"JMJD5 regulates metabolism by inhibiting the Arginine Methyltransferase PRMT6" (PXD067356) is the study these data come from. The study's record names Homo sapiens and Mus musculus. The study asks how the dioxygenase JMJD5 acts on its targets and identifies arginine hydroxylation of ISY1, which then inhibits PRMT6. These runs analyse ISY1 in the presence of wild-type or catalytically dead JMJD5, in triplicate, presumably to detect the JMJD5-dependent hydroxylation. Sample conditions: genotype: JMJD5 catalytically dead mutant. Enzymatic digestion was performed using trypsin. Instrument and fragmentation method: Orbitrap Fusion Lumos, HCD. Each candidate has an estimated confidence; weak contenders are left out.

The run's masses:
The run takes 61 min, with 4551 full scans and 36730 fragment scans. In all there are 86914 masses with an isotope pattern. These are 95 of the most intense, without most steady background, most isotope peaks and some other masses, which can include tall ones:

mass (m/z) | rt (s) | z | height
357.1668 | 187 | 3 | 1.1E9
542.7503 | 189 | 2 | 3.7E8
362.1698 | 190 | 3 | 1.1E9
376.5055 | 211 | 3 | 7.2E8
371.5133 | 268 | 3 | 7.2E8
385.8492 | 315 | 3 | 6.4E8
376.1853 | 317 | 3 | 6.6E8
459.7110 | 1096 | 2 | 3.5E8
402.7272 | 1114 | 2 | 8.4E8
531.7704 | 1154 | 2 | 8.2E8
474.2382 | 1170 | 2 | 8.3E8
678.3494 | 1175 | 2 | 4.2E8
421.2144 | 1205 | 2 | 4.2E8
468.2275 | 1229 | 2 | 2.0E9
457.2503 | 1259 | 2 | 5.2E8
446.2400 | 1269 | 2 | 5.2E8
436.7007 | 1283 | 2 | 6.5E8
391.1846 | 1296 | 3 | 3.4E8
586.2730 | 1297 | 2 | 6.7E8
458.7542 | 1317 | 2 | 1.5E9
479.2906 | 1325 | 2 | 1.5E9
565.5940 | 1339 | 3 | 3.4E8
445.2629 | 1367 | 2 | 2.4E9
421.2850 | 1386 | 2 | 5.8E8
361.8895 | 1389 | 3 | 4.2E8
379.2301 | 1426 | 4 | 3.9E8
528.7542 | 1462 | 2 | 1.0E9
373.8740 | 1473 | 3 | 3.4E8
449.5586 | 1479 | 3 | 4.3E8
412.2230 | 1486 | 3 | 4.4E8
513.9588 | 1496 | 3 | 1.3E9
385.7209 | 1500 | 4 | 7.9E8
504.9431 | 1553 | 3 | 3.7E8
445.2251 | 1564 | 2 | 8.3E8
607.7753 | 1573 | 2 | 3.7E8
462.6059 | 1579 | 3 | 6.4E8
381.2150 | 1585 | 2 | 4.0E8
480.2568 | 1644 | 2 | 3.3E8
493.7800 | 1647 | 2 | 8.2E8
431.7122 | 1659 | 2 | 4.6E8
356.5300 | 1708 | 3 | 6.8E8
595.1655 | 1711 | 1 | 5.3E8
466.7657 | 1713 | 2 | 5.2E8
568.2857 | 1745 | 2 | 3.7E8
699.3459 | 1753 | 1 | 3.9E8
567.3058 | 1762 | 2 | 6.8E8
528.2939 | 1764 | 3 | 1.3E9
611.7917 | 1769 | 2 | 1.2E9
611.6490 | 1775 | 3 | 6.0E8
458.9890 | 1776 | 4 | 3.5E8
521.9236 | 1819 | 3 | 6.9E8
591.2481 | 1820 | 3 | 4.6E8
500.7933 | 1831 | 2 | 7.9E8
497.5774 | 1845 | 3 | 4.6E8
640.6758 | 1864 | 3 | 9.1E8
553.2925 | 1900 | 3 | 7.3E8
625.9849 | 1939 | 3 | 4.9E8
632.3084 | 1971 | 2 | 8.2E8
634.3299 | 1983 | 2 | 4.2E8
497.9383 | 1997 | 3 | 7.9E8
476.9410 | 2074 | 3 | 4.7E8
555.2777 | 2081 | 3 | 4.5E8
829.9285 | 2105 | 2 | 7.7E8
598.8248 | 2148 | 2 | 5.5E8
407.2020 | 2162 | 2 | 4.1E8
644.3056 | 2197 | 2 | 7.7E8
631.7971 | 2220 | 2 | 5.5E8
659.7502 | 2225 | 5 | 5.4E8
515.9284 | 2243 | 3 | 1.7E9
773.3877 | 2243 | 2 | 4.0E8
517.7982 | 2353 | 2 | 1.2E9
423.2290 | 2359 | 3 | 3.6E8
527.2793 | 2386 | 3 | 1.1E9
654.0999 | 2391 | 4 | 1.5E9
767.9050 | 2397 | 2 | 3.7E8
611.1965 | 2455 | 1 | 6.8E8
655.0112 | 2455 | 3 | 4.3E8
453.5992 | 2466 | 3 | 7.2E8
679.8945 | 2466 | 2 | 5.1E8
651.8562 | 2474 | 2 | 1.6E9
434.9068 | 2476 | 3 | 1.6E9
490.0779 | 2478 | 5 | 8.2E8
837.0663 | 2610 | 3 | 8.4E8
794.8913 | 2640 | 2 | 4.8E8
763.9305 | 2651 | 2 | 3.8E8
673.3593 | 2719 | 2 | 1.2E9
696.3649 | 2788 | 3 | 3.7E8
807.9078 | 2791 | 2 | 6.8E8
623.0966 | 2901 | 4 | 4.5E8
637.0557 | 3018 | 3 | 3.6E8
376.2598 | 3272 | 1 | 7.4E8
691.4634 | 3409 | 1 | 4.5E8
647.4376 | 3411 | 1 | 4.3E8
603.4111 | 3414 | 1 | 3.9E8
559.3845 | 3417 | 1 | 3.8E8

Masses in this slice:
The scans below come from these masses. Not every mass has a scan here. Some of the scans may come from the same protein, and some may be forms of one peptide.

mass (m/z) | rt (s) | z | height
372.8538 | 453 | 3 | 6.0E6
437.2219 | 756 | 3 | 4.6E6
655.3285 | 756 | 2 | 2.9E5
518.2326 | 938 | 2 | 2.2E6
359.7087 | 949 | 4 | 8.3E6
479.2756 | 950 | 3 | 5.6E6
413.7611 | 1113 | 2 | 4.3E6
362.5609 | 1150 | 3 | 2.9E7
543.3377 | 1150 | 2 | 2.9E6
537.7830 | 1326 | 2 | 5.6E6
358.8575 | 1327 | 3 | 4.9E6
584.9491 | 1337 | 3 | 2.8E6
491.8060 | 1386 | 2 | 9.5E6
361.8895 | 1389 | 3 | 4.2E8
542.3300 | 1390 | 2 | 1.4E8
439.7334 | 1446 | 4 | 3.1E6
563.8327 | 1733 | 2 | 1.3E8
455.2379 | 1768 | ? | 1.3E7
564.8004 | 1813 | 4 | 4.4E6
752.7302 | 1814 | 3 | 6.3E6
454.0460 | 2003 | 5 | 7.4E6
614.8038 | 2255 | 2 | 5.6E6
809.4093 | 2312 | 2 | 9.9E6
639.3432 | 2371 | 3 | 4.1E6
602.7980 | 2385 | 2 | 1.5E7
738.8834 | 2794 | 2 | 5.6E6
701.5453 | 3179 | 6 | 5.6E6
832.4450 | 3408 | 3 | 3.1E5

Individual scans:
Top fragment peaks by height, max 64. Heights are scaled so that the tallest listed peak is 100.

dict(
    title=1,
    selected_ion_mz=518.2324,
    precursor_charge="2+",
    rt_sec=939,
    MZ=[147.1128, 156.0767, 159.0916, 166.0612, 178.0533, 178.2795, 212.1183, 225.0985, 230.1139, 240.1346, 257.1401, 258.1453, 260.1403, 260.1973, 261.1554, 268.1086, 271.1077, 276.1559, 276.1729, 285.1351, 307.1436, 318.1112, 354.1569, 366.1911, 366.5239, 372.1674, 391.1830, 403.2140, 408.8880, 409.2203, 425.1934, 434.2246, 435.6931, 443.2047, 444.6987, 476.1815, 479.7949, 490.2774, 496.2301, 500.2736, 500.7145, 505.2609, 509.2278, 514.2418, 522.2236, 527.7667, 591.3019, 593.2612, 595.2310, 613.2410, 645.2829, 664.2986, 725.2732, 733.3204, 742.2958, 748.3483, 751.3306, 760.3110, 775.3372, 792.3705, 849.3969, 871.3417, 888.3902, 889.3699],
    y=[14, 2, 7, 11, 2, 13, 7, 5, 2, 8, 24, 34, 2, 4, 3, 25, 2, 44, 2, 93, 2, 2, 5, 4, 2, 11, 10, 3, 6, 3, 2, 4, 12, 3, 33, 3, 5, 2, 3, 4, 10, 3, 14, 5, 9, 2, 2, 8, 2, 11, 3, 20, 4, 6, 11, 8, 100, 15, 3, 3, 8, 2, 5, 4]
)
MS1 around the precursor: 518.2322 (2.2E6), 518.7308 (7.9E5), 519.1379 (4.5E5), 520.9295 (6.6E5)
ID: FHSAAMDEK - 99%
Identified fragments: y1+ (147.11), int HS (225.10), int SAA (230.11), a2+ (257.14), y2-H2O+ (258.15), y2+ (276.16), b2+ (285.14), int AMD (318.11), b3-H2O+ (354.16), b3+ (372.17), y3+ (391.18), b4-H2O+ (425.19), y8-H2O++ (435.69), b4+ (443.20), y8++ (444.70), b5-H2O+ (496.23), p-H2O++ (509.23), b5+ (514.24), y4+ (522.22), y5+ (593.26), b6+ (645.28), y6+ (664.30), y7-H2O+ (733.32), b7-H2O+ (742.30), y7+ (751.33), b7+ (760.31), b8-H2O+ (871.34), y8+ (888.39)
Apparently also in the isolation window: WTDQASAEK (2+, m/z 518.24): y4+ (434.22), y5+ (505.26), y7+ (748.35), y8+ (849.40), b8+ (889.37)

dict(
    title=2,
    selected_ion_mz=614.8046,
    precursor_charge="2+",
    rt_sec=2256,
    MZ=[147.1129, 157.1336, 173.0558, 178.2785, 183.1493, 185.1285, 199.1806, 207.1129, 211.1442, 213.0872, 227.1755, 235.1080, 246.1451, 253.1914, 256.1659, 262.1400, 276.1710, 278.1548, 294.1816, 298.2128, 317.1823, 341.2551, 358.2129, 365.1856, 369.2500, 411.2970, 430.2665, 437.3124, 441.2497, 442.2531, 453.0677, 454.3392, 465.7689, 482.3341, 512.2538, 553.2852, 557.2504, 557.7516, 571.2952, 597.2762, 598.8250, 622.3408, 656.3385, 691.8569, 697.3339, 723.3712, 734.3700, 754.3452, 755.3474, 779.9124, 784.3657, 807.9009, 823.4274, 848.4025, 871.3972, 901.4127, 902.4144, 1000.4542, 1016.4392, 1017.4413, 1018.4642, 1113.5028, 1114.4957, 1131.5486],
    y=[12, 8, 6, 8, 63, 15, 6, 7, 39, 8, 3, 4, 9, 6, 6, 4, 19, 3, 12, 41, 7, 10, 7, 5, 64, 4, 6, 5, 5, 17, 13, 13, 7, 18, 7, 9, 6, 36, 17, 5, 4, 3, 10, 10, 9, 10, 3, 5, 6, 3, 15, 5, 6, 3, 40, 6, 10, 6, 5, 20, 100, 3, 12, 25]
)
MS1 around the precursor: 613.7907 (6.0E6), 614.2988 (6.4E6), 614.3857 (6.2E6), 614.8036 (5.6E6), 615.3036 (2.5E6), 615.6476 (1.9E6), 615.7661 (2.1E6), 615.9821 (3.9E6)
ID: PLFSSGQFSMK - 99%
Identified fragments: y1+ (147.11), a2+ (183.15), int FS-CO (207.11), b2+ (211.14), int FS (235.11), y2+ (278.15), b3+ (358.21), y3+ (365.19), y4+ (512.25), y6+ (697.33), y7+ (784.37), y8+ (871.40), y9-H2O+ (1000.45), y9+ (1018.46), y10+ (1131.55)

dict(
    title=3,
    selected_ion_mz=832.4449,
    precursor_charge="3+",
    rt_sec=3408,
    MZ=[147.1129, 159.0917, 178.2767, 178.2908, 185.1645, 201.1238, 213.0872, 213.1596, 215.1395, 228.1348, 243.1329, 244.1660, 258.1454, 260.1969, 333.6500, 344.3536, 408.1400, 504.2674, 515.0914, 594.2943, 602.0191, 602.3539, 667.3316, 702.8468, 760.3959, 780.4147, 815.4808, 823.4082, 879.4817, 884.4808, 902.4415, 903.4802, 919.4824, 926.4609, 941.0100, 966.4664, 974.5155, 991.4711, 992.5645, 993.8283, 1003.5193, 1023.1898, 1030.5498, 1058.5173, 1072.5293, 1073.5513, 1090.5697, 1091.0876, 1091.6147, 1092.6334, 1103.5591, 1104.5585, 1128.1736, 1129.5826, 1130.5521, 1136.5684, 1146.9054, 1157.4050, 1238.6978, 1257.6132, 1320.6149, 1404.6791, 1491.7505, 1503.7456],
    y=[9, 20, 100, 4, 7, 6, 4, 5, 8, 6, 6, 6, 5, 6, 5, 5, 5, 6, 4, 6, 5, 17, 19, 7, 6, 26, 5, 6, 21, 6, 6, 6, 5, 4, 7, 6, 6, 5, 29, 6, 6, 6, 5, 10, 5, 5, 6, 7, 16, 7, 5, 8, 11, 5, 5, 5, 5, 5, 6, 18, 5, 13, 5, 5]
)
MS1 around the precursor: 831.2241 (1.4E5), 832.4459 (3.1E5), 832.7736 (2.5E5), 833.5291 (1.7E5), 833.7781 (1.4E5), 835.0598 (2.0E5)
ID: GAWSNVLRGMGGAFVLVLYDEIK - 50%; alternatively GAWSNVLRGMGGAFVLVLYDELK - 50%
The I/L forms fit the peaks equally well.
Identified fragments (best match): y1+ (147.11), W immonium (159.09), y2+ (260.20), int YDE (408.14), y4+ (504.27), y5+ (667.33), b14++ (702.85), y6+ (780.41), y7+ (879.48), b8+ (884.48), y17++ (941.01), y8+ (992.56), b10+ (1072.53), y20++ (1091.09), y9+ (1091.61), y10+ (1238.70), b13+ (1257.61), b14+ (1404.68), b15+ (1503.75)

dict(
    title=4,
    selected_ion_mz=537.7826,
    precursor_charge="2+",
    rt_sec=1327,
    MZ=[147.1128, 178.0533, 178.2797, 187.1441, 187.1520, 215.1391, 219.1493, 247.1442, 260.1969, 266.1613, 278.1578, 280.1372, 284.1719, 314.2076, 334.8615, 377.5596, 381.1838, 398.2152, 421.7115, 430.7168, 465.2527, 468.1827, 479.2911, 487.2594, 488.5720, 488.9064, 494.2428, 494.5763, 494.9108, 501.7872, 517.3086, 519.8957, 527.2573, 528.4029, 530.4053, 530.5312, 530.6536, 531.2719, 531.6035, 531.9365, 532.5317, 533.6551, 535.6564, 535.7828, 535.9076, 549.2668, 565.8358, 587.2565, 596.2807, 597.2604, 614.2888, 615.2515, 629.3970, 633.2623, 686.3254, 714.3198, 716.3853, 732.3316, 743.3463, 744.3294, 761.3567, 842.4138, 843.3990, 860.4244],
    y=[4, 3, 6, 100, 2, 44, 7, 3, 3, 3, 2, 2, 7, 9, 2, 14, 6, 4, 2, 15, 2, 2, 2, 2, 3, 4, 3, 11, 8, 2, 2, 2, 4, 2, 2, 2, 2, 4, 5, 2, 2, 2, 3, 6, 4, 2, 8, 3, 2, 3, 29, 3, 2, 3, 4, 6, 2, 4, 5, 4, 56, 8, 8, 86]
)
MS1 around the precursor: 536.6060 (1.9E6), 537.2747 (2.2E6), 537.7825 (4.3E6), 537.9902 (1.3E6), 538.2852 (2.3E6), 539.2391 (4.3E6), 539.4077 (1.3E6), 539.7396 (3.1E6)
ID: TIVFSENHK - 99%
Identified fragments: y1+ (147.11), a2+ (187.14), b2+ (215.14), int VF-CO (219.15), int VF (247.14), y2-H2O+ (266.16), y2+ (284.17), b3+ (314.21), y6++ (381.18), y3+ (398.22), y7-H2O++ (421.71), y7++ (430.72), int SENH (468.18), y8++ (487.26), y4+ (527.26), y5-H2O+ (596.28), y5-NH3+ (597.26), y5+ (614.29), y6-H2O+ (743.35), y6-NH3+ (744.33), y6+ (761.36), y7-H2O+ (842.41), y7-NH3+ (843.40), y7+ (860.42)

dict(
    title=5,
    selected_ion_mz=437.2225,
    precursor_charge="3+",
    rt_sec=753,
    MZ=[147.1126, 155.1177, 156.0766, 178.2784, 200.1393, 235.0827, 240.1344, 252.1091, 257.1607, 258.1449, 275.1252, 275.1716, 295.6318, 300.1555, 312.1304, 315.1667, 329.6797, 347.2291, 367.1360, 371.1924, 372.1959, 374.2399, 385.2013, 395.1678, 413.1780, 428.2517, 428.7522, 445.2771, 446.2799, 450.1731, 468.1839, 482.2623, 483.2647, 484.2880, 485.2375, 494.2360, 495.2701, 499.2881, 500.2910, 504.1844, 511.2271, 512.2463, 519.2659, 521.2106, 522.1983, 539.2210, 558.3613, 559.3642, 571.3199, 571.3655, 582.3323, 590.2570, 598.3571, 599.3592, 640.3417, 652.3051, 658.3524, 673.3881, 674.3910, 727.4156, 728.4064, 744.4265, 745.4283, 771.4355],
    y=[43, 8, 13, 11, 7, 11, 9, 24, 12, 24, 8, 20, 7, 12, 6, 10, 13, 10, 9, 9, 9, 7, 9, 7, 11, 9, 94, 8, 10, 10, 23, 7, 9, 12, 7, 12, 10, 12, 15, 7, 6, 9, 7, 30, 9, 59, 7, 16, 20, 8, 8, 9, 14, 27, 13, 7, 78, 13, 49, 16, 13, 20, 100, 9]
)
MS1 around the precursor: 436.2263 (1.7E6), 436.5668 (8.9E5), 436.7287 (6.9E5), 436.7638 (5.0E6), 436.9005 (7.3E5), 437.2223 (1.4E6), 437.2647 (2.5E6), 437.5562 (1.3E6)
ID: NHDTAISSHTVK - 99%
Identified fragments: y1+ (147.11), b2-NH3+ (235.08), b2+ (252.11), int SSH (312.13), y6++ (329.68), y3+ (347.23), b3+ (367.14), int SSHT (413.18), b4-H2O+ (450.17), b4+ (468.18), y4+ (484.29), a5+ (511.23), b5-H2O+ (521.21), b5-NH3+ (522.20), b5+ (539.22), y5+ (571.32), y6-H2O+ (640.34), b6+ (652.31), y6+ (658.35), y7+ (771.44)
Apparently also in the isolation window: KADLAVQK (2+, m/z 436.76): b2+ (200.14), y2+ (275.17), b3+ (315.17), y3+ (374.24), b4+ (428.25), y4+ (445.28), b5+ (499.29), y5+ (558.36), b6+ (598.36), y6+ (673.39), y7+ (744.43)

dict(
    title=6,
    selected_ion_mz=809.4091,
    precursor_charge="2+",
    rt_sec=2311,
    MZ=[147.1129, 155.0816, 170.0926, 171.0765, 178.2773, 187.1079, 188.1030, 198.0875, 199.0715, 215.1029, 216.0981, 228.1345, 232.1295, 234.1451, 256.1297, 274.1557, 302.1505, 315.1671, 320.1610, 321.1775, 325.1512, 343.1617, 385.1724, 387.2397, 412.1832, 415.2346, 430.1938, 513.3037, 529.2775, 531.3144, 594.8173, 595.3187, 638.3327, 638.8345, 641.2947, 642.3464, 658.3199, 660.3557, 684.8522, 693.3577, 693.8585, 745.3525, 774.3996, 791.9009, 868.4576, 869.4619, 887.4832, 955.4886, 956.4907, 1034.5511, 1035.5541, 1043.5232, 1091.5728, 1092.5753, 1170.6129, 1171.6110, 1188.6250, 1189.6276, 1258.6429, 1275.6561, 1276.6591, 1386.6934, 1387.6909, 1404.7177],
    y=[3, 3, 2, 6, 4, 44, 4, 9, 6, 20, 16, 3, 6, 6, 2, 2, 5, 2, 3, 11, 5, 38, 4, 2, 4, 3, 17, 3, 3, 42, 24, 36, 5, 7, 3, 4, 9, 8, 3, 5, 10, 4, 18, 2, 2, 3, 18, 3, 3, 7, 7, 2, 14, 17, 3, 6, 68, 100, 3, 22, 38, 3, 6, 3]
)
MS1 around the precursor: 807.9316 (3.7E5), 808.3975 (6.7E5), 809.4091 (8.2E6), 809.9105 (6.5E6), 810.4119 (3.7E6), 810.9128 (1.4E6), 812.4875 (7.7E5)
ID: DVQSPGFLNEPLSSK - 99%
Identified fragments: y1+ (147.11), int PG (155.08), a2+ (187.11), int QS-CO (188.10), int QS-H2O (198.09), b2+ (215.10), int QS (216.10), int VQ (228.13), y2+ (234.15), int PGF (302.15), a3+ (315.17), y3+ (321.18), b3-H2O+ (325.15), b3+ (343.16), b4-H2O+ (412.18), int PGFL (415.23), b4+ (430.19), y5-H2O+ (513.30), int PGFLN (529.28), y5+ (531.31), y11++ (594.82), y12++ (638.33), y12++ iso1 (638.83), y6-H2O+ (642.35), int PGFLNE (658.32), y6+ (660.36), y13-H2O++ (693.36), y7+ (774.40), y8+ (887.48), y9+ (1034.55), y9+ iso1 (1035.55), y10+ (1091.57), y10+ iso1 (1092.58), y11-H2O+ (1170.61), y11+ (1188.63), y11+ iso1 (1189.63), y12-NH3+ (1258.64), y12+ (1275.66), y13-NH3+ (1386.69)

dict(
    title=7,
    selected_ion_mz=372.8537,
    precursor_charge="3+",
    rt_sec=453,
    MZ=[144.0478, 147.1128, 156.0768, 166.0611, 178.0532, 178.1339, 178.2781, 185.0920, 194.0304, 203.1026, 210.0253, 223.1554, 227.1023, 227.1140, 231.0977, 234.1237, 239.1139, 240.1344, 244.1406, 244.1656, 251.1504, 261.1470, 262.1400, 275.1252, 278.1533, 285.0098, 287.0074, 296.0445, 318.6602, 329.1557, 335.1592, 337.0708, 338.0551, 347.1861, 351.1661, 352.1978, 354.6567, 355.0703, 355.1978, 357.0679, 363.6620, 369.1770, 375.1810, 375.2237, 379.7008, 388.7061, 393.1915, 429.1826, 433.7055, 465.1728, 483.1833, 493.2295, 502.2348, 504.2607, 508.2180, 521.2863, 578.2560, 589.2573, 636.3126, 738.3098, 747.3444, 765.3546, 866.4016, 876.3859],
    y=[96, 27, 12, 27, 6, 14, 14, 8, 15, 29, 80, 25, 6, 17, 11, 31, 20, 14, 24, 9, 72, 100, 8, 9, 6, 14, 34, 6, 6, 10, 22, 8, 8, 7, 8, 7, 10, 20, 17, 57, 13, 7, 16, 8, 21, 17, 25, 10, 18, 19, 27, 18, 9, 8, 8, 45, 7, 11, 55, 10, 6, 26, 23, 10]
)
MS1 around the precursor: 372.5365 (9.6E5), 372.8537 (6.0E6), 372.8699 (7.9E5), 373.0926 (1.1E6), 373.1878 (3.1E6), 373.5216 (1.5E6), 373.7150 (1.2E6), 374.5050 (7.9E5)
ID: LHTEDSRMK - 99%
Identified fragments: y1+ (147.11), a2+ (223.16), b2+ (251.15), y4++ (261.15), y2+ (278.15), y5++ (318.66), y8+++ (335.16), b3+ (352.20), int SRM (375.18), y7++ (433.71), int HTED (483.18), y8-H2O++ (493.23), y8++ (502.23), y4-NH3+ (504.26), y4+ (521.29), b5-H2O+ (578.26), y5+ (636.31), y6-H2O+ (747.34), y6+ (765.35), y7+ (866.40)

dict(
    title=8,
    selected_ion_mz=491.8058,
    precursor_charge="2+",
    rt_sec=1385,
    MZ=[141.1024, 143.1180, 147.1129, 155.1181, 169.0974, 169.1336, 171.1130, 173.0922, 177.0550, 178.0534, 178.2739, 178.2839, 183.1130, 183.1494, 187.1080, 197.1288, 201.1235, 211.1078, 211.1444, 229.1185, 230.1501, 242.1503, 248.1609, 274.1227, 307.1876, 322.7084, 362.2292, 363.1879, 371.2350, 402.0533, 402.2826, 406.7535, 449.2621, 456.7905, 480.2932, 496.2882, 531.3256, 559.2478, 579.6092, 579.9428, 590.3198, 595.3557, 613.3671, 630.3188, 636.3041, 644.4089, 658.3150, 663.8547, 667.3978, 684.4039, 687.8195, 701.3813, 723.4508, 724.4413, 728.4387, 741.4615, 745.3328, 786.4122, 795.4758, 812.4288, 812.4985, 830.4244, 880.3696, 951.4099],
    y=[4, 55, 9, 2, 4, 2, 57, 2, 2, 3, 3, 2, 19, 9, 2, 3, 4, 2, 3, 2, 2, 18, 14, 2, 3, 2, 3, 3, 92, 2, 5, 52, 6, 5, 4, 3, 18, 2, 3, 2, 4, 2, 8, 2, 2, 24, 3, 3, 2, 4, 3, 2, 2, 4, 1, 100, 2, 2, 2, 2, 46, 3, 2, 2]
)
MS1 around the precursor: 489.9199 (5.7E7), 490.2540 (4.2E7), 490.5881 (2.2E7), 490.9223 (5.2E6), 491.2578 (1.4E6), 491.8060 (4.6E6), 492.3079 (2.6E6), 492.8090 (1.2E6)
ID: AVAPIERVK - 99%
Identified fragments: int AP-CO (141.10), a2+ (143.12), y1+ (147.11), int AP (169.10), b2+ (171.11), int PI-CO (183.15), int PI (211.14), b3+ (242.15), y5++ (322.71), y6-H2O++ (362.23), y6++ (371.24), y3+ (402.28), y7++ (406.75), int PIER (496.29), y4+ (531.33), int PIERV (595.36), y5+ (644.41), y6-H2O+ (723.45), y6-NH3+ (724.44), y6+ (741.46), y7-NH3+ (795.48), y7+ (812.50)

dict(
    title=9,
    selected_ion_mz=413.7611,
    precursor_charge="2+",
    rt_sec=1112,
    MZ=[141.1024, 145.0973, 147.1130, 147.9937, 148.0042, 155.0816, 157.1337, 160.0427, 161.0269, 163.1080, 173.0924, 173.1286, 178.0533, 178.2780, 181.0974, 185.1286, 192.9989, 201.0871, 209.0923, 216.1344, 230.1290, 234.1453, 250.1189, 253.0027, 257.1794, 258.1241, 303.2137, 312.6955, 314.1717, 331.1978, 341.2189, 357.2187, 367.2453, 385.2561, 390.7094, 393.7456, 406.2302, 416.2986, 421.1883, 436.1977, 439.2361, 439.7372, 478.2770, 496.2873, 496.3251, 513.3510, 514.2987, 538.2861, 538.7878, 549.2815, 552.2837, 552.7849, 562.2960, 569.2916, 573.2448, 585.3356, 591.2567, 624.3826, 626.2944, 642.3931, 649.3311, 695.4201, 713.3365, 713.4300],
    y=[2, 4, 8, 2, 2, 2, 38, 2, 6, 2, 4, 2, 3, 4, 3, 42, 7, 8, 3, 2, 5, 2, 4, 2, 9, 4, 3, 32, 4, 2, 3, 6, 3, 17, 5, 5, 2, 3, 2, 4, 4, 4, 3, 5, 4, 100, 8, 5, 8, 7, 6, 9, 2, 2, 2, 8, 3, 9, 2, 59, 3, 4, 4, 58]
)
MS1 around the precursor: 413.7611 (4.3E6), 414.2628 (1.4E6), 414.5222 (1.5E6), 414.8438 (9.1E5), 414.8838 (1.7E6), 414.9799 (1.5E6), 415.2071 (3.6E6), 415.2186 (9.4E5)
ID: LAEPLRK - 99%
Identified fragments: y1+ (147.11), a2+ (157.13), int AE-CO (173.09), b2+ (185.13), int AE (201.09), y4++ (257.18), y2+ (303.21), y5-H2O++ (312.70), b3+ (314.17), y6++ (357.22), int PLR (367.25), y3+ (416.30), int EPLR (496.29), y4-NH3+ (496.33), y4+ (513.35), y5-H2O+ (624.38), y5+ (642.39), y6-H2O+ (695.42), y6+ (713.43)

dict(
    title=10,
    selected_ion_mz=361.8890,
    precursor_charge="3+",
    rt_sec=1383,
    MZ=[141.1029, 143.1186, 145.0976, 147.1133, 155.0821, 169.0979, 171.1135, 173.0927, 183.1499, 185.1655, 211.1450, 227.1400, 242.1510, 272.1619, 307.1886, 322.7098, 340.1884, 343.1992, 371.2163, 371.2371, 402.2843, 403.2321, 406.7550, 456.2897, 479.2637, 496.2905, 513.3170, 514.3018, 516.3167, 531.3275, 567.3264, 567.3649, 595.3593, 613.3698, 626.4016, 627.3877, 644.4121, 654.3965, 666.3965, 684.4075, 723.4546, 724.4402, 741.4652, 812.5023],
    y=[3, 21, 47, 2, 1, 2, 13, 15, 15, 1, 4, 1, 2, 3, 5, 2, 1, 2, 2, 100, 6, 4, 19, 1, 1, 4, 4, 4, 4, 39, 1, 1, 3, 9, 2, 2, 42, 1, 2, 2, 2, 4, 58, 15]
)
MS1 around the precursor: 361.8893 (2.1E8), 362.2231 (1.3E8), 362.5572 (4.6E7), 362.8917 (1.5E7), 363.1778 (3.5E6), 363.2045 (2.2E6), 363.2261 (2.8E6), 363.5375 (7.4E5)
Relative to scan 8, this peptide measures about 101.05 Da heavier. The peaks in common include scan 8's y3+, y4+, y5+, y5++, y6+, y6++, y7+ and y7++. Shifted by that mass: that scan's b2+ to 272.16 (b3+ here), b3+ to 343.20 (b4+ here).
ID: TAVAPIERVK - 99%
Identified fragments: int AP-CO (141.10), int AV-CO (143.12), a2+ (145.10), y1+ (147.11), b2-H2O+ (155.08), int AP (169.10), int AV (171.11), b2+ (173.09), int PI-CO (183.15), int PI (211.15), int AVA (242.15), b3+ (272.16), y5++ (322.71), int PIE (340.19), b4+ (343.20), y6++ (371.24), y3+ (402.28), y7++ (406.76), y8++ (456.29), int PIER (496.29), y4-H2O+ (513.32), y4-NH3+ (514.30), y4+ (531.33), int PIERV (595.36), y5-H2O+ (626.40), y5-NH3+ (627.39), y5+ (644.41), y6-H2O+ (723.45), y6-NH3+ (724.44), y6+ (741.47), y7+ (812.50)

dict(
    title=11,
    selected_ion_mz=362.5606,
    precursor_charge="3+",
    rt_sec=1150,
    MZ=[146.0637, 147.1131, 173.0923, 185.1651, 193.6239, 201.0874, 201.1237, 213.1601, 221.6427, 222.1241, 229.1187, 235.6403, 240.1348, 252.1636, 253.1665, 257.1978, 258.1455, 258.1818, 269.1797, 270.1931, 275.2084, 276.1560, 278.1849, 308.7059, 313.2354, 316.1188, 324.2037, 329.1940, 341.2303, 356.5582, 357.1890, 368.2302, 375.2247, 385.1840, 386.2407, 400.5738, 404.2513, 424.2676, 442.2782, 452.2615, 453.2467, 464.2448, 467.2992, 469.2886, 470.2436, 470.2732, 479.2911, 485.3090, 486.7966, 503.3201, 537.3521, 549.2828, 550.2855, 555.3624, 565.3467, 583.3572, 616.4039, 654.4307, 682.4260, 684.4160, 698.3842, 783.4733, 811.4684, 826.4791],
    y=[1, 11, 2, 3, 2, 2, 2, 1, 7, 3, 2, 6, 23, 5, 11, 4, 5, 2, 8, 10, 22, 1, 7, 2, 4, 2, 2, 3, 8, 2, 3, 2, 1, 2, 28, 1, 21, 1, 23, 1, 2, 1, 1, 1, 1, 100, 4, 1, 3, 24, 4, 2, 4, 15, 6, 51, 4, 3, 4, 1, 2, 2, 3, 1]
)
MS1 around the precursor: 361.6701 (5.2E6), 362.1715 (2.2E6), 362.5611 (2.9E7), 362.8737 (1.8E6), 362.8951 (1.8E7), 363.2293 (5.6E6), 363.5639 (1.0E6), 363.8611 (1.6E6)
ID: K(me)QAQIVKEK - 90%
Identified fragments: y1+ (147.11), int IV-CO (185.17), y3-H2O++ (193.62), int IV (213.16), b4++ (235.64), y4++ (252.16), b2-H2O+ (253.17), y2-H2O+ (258.15), y2+ (276.16), y5++ (308.71), b3-H2O+ (324.20), p-H2O+++ (356.56), y3-H2O+ (386.24), y3+ (404.25), a4+ (442.28), b4-H2O+ (452.26), b4-NH3+ (453.25), b4+ (470.27), y4-H2O+ (485.31), y4+ (503.32), a5+ (555.36), b5-H2O+ (565.35), b5+ (583.36), y5+ (616.40), a6+ (654.43), b6+ (682.43)

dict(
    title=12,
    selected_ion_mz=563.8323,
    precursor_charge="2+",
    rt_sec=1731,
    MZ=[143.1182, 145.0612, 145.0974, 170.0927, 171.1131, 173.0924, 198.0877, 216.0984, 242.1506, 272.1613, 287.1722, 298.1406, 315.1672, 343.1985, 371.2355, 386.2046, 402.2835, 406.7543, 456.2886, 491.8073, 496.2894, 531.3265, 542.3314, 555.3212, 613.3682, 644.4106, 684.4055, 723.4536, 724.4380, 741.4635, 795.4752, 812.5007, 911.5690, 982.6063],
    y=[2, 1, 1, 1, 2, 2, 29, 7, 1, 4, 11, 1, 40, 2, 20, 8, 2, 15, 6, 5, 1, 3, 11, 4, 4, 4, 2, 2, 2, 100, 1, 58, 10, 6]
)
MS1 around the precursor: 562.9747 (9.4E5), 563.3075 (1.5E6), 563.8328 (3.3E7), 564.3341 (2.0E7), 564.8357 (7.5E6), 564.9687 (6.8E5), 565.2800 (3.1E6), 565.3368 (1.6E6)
Relative to scan 10, this peptide measures about 43.00 Da heavier. Shared peaks include scan 10's y3+, y4+, y5+, y6+, y6++, y7+, y7++ and y8++. Moved by the same mass: scan 10's b2+ to 216.10, b3+ to 315.17, b4+ to 386.20.
ID: (carb)-TAVAPIERVK - 90%
Identified fragments: int AV-CO (143.12), b1+ (145.06), int AV (171.11), b2-H2O+ (198.09), b2+ (216.10), int AVA (242.15), a3+ (287.17), b3+ (315.17), y6++ (371.24), b4+ (386.20), y3+ (402.28), y7++ (406.75), y8++ (456.29), y9++ (491.81), int PIER (496.29), y4+ (531.33), p-NH3++ (555.32), y5+ (644.41), y6-H2O+ (723.45), y6-NH3+ (724.44), y6+ (741.46), y7-NH3+ (795.48), y7+ (812.50), y8+ (911.57), y9+ (982.61)

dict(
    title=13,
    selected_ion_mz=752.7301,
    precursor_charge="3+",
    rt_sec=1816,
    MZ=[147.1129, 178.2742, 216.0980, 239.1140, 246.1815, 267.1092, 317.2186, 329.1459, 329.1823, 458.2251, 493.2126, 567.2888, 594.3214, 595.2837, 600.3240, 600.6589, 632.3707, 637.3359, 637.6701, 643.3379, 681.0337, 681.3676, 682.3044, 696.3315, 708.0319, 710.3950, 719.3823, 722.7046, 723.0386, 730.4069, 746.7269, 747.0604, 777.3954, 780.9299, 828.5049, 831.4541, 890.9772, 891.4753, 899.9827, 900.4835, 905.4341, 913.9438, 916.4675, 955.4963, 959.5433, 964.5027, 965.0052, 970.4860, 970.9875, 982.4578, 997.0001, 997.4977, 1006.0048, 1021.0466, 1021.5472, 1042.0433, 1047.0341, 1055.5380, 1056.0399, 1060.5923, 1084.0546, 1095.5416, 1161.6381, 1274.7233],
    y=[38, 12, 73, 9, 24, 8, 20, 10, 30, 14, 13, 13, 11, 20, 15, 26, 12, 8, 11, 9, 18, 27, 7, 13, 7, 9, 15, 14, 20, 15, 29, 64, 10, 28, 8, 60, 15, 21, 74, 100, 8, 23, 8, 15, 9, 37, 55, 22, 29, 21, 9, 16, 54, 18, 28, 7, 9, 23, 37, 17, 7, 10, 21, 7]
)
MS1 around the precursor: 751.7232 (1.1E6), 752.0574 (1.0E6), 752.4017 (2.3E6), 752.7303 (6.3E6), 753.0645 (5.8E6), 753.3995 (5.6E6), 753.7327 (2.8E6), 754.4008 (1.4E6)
ID: TNLEHTTGQLTTMNRQIAVK - 99%
Identified fragments: y1+ (147.11), b2+ (216.10), int HT (239.11), y2+ (246.18), int EH (267.11), y3+ (317.22), b3+ (329.18), b4+ (458.23), a5+ (567.29), b5+ (595.28), y17+++ (643.34), y18+++ (681.03), y18+++ iso1 (681.37), b6+ (696.33), y13++ (730.41), p-H2O+++ (746.73), p-NH3+++ (747.06), y14++ (780.93), y7+ (828.50), y15++ (831.45), y16-H2O++ (890.98), y16-NH3++ (891.48), y16++ (899.98), y16++ iso1 (900.48), b16-NH3++ (905.43), b16++ (913.94), y17-H2O++ (955.50), y8+ (959.54), y17++ (964.50), y17++ iso1 (965.01), b17++ (970.49), b17++ iso1 (970.99), b9+ (982.46), b18-H2O++ (997.00), b18-NH3++ (997.50), b18++ (1006.00), y18++ (1021.05), y18++ iso1 (1021.55), b19-NH3++ (1047.03), b19++ (1055.54), b19++ iso1 (1056.04), y9+ (1060.59), b10+ (1095.54), y10+ (1161.64), y11+ (1274.72)

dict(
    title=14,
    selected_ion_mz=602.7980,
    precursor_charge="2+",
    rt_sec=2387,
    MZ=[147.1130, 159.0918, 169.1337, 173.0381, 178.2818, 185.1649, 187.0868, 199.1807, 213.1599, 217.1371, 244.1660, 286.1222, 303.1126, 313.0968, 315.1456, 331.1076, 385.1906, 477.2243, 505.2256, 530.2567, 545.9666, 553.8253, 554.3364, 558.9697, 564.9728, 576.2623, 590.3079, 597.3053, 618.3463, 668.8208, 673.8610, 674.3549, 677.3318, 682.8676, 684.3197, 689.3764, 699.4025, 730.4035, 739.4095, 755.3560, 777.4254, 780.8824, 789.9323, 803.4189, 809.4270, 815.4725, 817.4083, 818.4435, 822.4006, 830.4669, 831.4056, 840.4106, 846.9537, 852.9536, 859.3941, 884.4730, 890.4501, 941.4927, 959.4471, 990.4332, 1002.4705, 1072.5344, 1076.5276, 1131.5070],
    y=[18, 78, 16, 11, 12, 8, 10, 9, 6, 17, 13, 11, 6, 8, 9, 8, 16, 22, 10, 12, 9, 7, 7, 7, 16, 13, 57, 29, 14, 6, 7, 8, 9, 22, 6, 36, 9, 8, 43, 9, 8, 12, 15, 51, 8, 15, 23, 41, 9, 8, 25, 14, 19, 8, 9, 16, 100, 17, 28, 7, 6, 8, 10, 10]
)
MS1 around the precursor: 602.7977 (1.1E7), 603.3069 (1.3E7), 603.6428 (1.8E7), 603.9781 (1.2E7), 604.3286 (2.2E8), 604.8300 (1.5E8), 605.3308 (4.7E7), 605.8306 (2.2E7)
ID: GAWSNVLRGMGG - 99%
Identified fragments: W immonium (159.09), y4-H2O+ (303.11), b3+ (315.15), y5+ (477.22), y10-NH3++ (530.26), y6+ (590.31), y7+ (689.38), y8+ (803.42), b8+ (884.47), y9+ (890.45), b9+ (941.49), b10+ (1072.53), y10+ (1076.53)

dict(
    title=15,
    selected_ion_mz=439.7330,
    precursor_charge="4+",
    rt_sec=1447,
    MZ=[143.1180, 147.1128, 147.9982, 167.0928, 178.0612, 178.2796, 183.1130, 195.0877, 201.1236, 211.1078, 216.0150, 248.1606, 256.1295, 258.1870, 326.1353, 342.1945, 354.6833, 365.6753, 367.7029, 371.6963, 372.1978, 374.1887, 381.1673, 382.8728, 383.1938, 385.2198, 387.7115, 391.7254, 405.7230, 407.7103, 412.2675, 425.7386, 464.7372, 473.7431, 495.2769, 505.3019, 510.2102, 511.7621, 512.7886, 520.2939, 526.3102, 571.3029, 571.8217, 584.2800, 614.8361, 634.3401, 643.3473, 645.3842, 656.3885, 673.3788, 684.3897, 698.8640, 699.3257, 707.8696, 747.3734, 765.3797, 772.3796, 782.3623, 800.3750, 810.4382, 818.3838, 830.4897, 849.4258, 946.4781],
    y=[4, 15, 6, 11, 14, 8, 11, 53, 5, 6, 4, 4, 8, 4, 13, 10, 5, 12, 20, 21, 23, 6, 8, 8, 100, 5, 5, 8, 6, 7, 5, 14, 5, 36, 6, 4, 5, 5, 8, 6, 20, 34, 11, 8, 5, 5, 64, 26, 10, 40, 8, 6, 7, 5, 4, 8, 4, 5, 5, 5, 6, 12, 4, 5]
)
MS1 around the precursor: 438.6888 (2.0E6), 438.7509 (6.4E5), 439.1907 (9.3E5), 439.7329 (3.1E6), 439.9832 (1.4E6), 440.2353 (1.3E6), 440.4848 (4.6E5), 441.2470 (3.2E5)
ID: RLAANFHPDGRAMATK - 99%
Identified fragments: y1+ (147.11), y2+ (248.16), y7++ (367.70), b7++ (405.72), b4+ (412.27), y9-H2O++ (464.74), y9++ (473.74), b9++ (511.76), b5+ (526.31), a6+ (645.38), b6+ (673.38), b7+ (810.44), y8+ (849.43), y9+ (946.48)

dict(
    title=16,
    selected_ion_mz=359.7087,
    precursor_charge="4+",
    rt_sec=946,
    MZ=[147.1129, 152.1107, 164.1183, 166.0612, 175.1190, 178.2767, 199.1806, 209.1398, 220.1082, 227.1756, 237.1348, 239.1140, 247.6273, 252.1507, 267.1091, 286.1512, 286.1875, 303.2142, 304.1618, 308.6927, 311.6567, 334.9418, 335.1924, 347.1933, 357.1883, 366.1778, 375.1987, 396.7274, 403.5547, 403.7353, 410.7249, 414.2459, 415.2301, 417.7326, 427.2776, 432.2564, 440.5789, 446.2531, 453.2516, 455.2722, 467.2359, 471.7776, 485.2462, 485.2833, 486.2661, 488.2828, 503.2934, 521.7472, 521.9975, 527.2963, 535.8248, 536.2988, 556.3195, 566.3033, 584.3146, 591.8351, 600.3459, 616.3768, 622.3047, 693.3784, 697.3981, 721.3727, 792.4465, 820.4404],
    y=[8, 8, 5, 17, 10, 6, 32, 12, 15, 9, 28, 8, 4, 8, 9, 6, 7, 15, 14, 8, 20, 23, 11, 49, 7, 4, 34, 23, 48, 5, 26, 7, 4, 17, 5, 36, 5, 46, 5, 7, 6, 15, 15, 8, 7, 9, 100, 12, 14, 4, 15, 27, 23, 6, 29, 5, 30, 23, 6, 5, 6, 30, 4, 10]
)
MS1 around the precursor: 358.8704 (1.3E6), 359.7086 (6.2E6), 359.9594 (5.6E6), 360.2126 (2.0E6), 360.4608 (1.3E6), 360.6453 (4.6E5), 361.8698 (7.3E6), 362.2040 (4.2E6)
ID: VHEARAGVLAERK - 99%
Identified fragments: y1+ (147.11), y2++ (152.11), a2+ (209.14), b2+ (237.13), int HE-CO (239.11), y4++ (252.15), int HE (267.11), int ER (286.15), y2-NH3+ (286.19), y2+ (303.21), y5++ (308.69), y12++++ (334.94), y12++++ iso1 (335.19), int EAR (357.19), b3+ (366.18), b8++ (410.72), y3-H2O+ (414.25), y3-NH3+ (415.23), y3+ (432.26), y12+++ (446.25), y4-H2O+ (485.28), y4-NH3+ (486.27), y4+ (503.29), y10++ (535.82), y11-NH3++ (591.84), y11++ (600.35), y5+ (616.38), a7+ (693.38), b7+ (721.37), a8+ (792.45), b8+ (820.44)

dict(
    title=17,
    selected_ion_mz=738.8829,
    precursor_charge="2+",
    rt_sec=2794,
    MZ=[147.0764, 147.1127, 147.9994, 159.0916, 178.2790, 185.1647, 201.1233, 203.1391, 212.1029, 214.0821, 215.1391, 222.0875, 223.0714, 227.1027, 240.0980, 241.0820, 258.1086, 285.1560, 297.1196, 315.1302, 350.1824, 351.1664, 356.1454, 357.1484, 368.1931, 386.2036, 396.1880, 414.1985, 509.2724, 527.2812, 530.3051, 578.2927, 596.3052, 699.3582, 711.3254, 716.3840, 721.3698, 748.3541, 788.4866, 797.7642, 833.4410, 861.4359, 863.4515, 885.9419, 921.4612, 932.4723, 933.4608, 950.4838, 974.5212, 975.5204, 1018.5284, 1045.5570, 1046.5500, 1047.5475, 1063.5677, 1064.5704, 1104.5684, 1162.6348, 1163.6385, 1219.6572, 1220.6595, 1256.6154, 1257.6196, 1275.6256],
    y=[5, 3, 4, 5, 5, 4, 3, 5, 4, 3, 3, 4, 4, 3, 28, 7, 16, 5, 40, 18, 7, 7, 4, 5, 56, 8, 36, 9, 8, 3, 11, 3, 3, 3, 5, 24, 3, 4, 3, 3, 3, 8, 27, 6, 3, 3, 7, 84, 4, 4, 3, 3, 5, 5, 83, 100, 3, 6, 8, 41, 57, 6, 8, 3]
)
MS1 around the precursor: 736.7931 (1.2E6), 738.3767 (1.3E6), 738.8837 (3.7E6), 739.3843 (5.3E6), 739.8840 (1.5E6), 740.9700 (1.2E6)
ID: EQGVLSFWRGNLA - 99%
Identified fragments: W immonium (159.09), int LS (201.12), y2+ (203.14), b2-H2O+ (240.10), b2-NH3+ (241.08), b2+ (258.11), int QGV (285.16), b3-H2O+ (297.12), b3+ (315.13), y6-NH3++ (350.18), a4+ (386.20), b4-H2O+ (396.19), b4+ (414.20), b5-H2O+ (509.27), b5+ (527.28), y5+ (530.31), b6-H2O+ (596.31), y6-NH3+ (699.36), y6+ (716.38), y7+ (863.45), y8-H2O+ (932.47), y8-NH3+ (933.46), y8+ (950.48), y9-H2O+ (1045.56), y9-NH3+ (1046.55), y9-NH3+ iso1 (1047.55), y9+ (1063.57), y9+ iso1 (1064.57), y10+ (1162.63), y10+ iso1 (1163.64), y11+ (1219.66), y11+ iso1 (1220.66), b11-H2O+ (1256.62), b11-H2O+ iso1 (1257.62)

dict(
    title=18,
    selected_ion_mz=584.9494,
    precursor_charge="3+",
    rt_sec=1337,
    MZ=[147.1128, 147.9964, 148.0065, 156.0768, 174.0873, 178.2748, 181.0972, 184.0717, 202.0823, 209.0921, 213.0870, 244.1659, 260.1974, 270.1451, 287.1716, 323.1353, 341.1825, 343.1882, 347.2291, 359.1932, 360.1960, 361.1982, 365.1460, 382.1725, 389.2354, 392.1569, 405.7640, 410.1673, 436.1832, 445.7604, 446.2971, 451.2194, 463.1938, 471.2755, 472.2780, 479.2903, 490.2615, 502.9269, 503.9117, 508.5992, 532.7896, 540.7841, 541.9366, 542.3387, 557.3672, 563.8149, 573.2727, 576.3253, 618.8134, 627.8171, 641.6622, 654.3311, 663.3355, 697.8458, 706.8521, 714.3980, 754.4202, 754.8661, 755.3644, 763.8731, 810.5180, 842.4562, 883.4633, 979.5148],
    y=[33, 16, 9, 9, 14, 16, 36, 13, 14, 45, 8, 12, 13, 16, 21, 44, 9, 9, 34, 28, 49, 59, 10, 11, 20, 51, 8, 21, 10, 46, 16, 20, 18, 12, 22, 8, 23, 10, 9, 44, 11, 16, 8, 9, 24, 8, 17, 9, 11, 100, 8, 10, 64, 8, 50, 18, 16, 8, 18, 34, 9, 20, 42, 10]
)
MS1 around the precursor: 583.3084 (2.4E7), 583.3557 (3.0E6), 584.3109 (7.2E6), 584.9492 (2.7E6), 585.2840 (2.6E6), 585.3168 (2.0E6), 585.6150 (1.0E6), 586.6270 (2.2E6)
ID: EPNSASSTHQMHVSLK - 99%
Identified fragments: y1+ (147.11), int NS-CO (174.09), int NS-H2O (184.07), int NS (202.08), b2-H2O+ (209.09), y2+ (260.20), b3-H2O+ (323.14), y3+ (347.23), b4-H2O+ (410.17), y4+ (446.30), y8++ (490.26), y9++ (540.78), y15+++ (541.94), y11-H2O++ (618.81), y11++ (627.82), y12-H2O++ (654.33), y12++ (663.34), y13-H2O++ (697.85), y13++ (706.85), y6+ (714.40), y14-H2O++ (754.87), y14-NH3++ (755.36), y14++ (763.87), y7+ (842.46), y8+ (979.51)

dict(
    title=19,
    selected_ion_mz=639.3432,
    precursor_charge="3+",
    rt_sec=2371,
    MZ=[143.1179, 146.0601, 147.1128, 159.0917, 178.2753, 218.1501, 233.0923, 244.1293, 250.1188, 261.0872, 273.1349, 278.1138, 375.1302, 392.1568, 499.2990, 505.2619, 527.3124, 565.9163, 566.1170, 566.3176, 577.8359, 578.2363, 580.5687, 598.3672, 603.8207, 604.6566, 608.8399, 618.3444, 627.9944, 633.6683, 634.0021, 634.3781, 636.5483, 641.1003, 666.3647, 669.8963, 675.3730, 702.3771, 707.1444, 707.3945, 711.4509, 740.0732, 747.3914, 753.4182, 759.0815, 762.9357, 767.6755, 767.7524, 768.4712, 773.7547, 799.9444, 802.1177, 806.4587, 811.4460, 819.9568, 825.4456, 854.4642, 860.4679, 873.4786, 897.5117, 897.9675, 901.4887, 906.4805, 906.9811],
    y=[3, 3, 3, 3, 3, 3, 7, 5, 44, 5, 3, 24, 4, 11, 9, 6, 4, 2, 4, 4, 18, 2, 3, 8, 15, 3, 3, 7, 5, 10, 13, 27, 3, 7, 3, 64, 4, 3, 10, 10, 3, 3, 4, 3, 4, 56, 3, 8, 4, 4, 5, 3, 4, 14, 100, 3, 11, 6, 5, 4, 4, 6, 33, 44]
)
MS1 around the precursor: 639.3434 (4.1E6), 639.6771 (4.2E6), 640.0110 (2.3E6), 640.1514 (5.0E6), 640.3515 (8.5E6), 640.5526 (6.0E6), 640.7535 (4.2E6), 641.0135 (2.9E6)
ID: NYNWAITREGLVVRPQ - 99%
Identified fragments: W immonium (159.09), y2+ (244.13), a2+ (250.12), b2-NH3+ (261.09), b2+ (278.11), b3-NH3+ (375.13), b3+ (392.16), y4+ (499.30), y9++ (527.31), y10++ (577.84), b4+ (578.24), y5+ (598.37), p-NH3+++ (633.67), p-NH3+++ iso1 (634.00), y11++ (634.38), y12++ (669.90), y6+ (711.45), y13++ (762.94), y7+ (768.47), y14-NH3++ (811.45), y14++ (819.96), y8+ (897.51), y15++ (901.49)

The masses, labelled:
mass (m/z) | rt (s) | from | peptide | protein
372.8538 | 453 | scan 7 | LHTEDSRMK | KNL1
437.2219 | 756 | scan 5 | NHDTAISSHTVK | KNL1
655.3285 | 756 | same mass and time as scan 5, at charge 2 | NHDTAISSHTVK | KNL1
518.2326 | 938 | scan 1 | FHSAAMDEK | KNL1
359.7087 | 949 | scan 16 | VHEARAGVLAERK | MRPS26
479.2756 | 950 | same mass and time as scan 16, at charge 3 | VHEARAGVLAERK | MRPS26
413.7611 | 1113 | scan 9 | LAEPLRK | KNL1
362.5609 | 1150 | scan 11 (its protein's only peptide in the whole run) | K(me)QAQIVKEK | TXLNG (rests on one peptide)
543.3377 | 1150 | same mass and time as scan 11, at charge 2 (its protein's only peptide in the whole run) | K(me)QAQIVKEK | TXLNG (rests on one peptide)
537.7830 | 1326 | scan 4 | TIVFSENHK | KNL1
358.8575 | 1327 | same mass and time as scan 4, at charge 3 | TIVFSENHK | KNL1
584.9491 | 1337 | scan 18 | EPNSASSTHQMHVSLK | KNL1
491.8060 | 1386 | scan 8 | AVAPIERVK | SLC25A5 (or a close relative)
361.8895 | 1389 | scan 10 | TAVAPIERVK | SLC25A5 (or a close relative)
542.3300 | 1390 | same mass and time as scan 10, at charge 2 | TAVAPIERVK | SLC25A5 (or a close relative)
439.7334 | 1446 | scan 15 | RLAANFHPDGRAMATK | TBC1D25
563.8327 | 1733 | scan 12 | (carb)-TAVAPIERVK | SLC25A5 (or a close relative)
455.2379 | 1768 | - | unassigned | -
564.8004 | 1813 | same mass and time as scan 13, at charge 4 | TNLEHTTGQLTTMNRQIAVK | KNL1
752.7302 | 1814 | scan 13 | TNLEHTTGQLTTMNRQIAVK | KNL1
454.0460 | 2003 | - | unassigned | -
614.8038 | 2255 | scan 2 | PLFSSGQFSMK | KNL1
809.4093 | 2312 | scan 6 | DVQSPGFLNEPLSSK | KNL1
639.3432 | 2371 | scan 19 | NYNWAITREGLVVRPQ | MRPS26
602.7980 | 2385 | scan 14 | GAWSNVLRGMGG | SLC25A5 (or a close relative)
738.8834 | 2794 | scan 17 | EQGVLSFWRGNLA | SLC25A5 (or a close relative)
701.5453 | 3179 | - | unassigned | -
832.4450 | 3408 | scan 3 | GAWSNVLRGMGGAFVLVLYDEIK (I or L uncertain) | SLC25A5 (or a close relative)

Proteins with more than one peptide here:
- Scans 1, 2, 4, 5, 6, 7, 9, 13 and 18: 9 peptides of Outer kinetochore KNL1 complex subunit KNL1 (KNL1, Q8NG31). These scans cover residues 214-222, 273-288, 727-749, 758-764, 811-830, 1073-1087, 1101-1109 and 1273-1281 of its 2342 residues.
- Scans 3, 8, 10, 12, 14 and 17: 5 peptides of ADP/ATP translocase 2 (SLC25A5, P05141). These scans cover residues 24-33, 64-76 and 273-295 of its 298 residues. Each could also come from a close relative.
- Scans 16 and 19: 2 peptides of Small ribosomal subunit protein mS26 (MRPS26, Q9BYN8). These scans cover residues 82-94 and 186-201 of its 205 residues.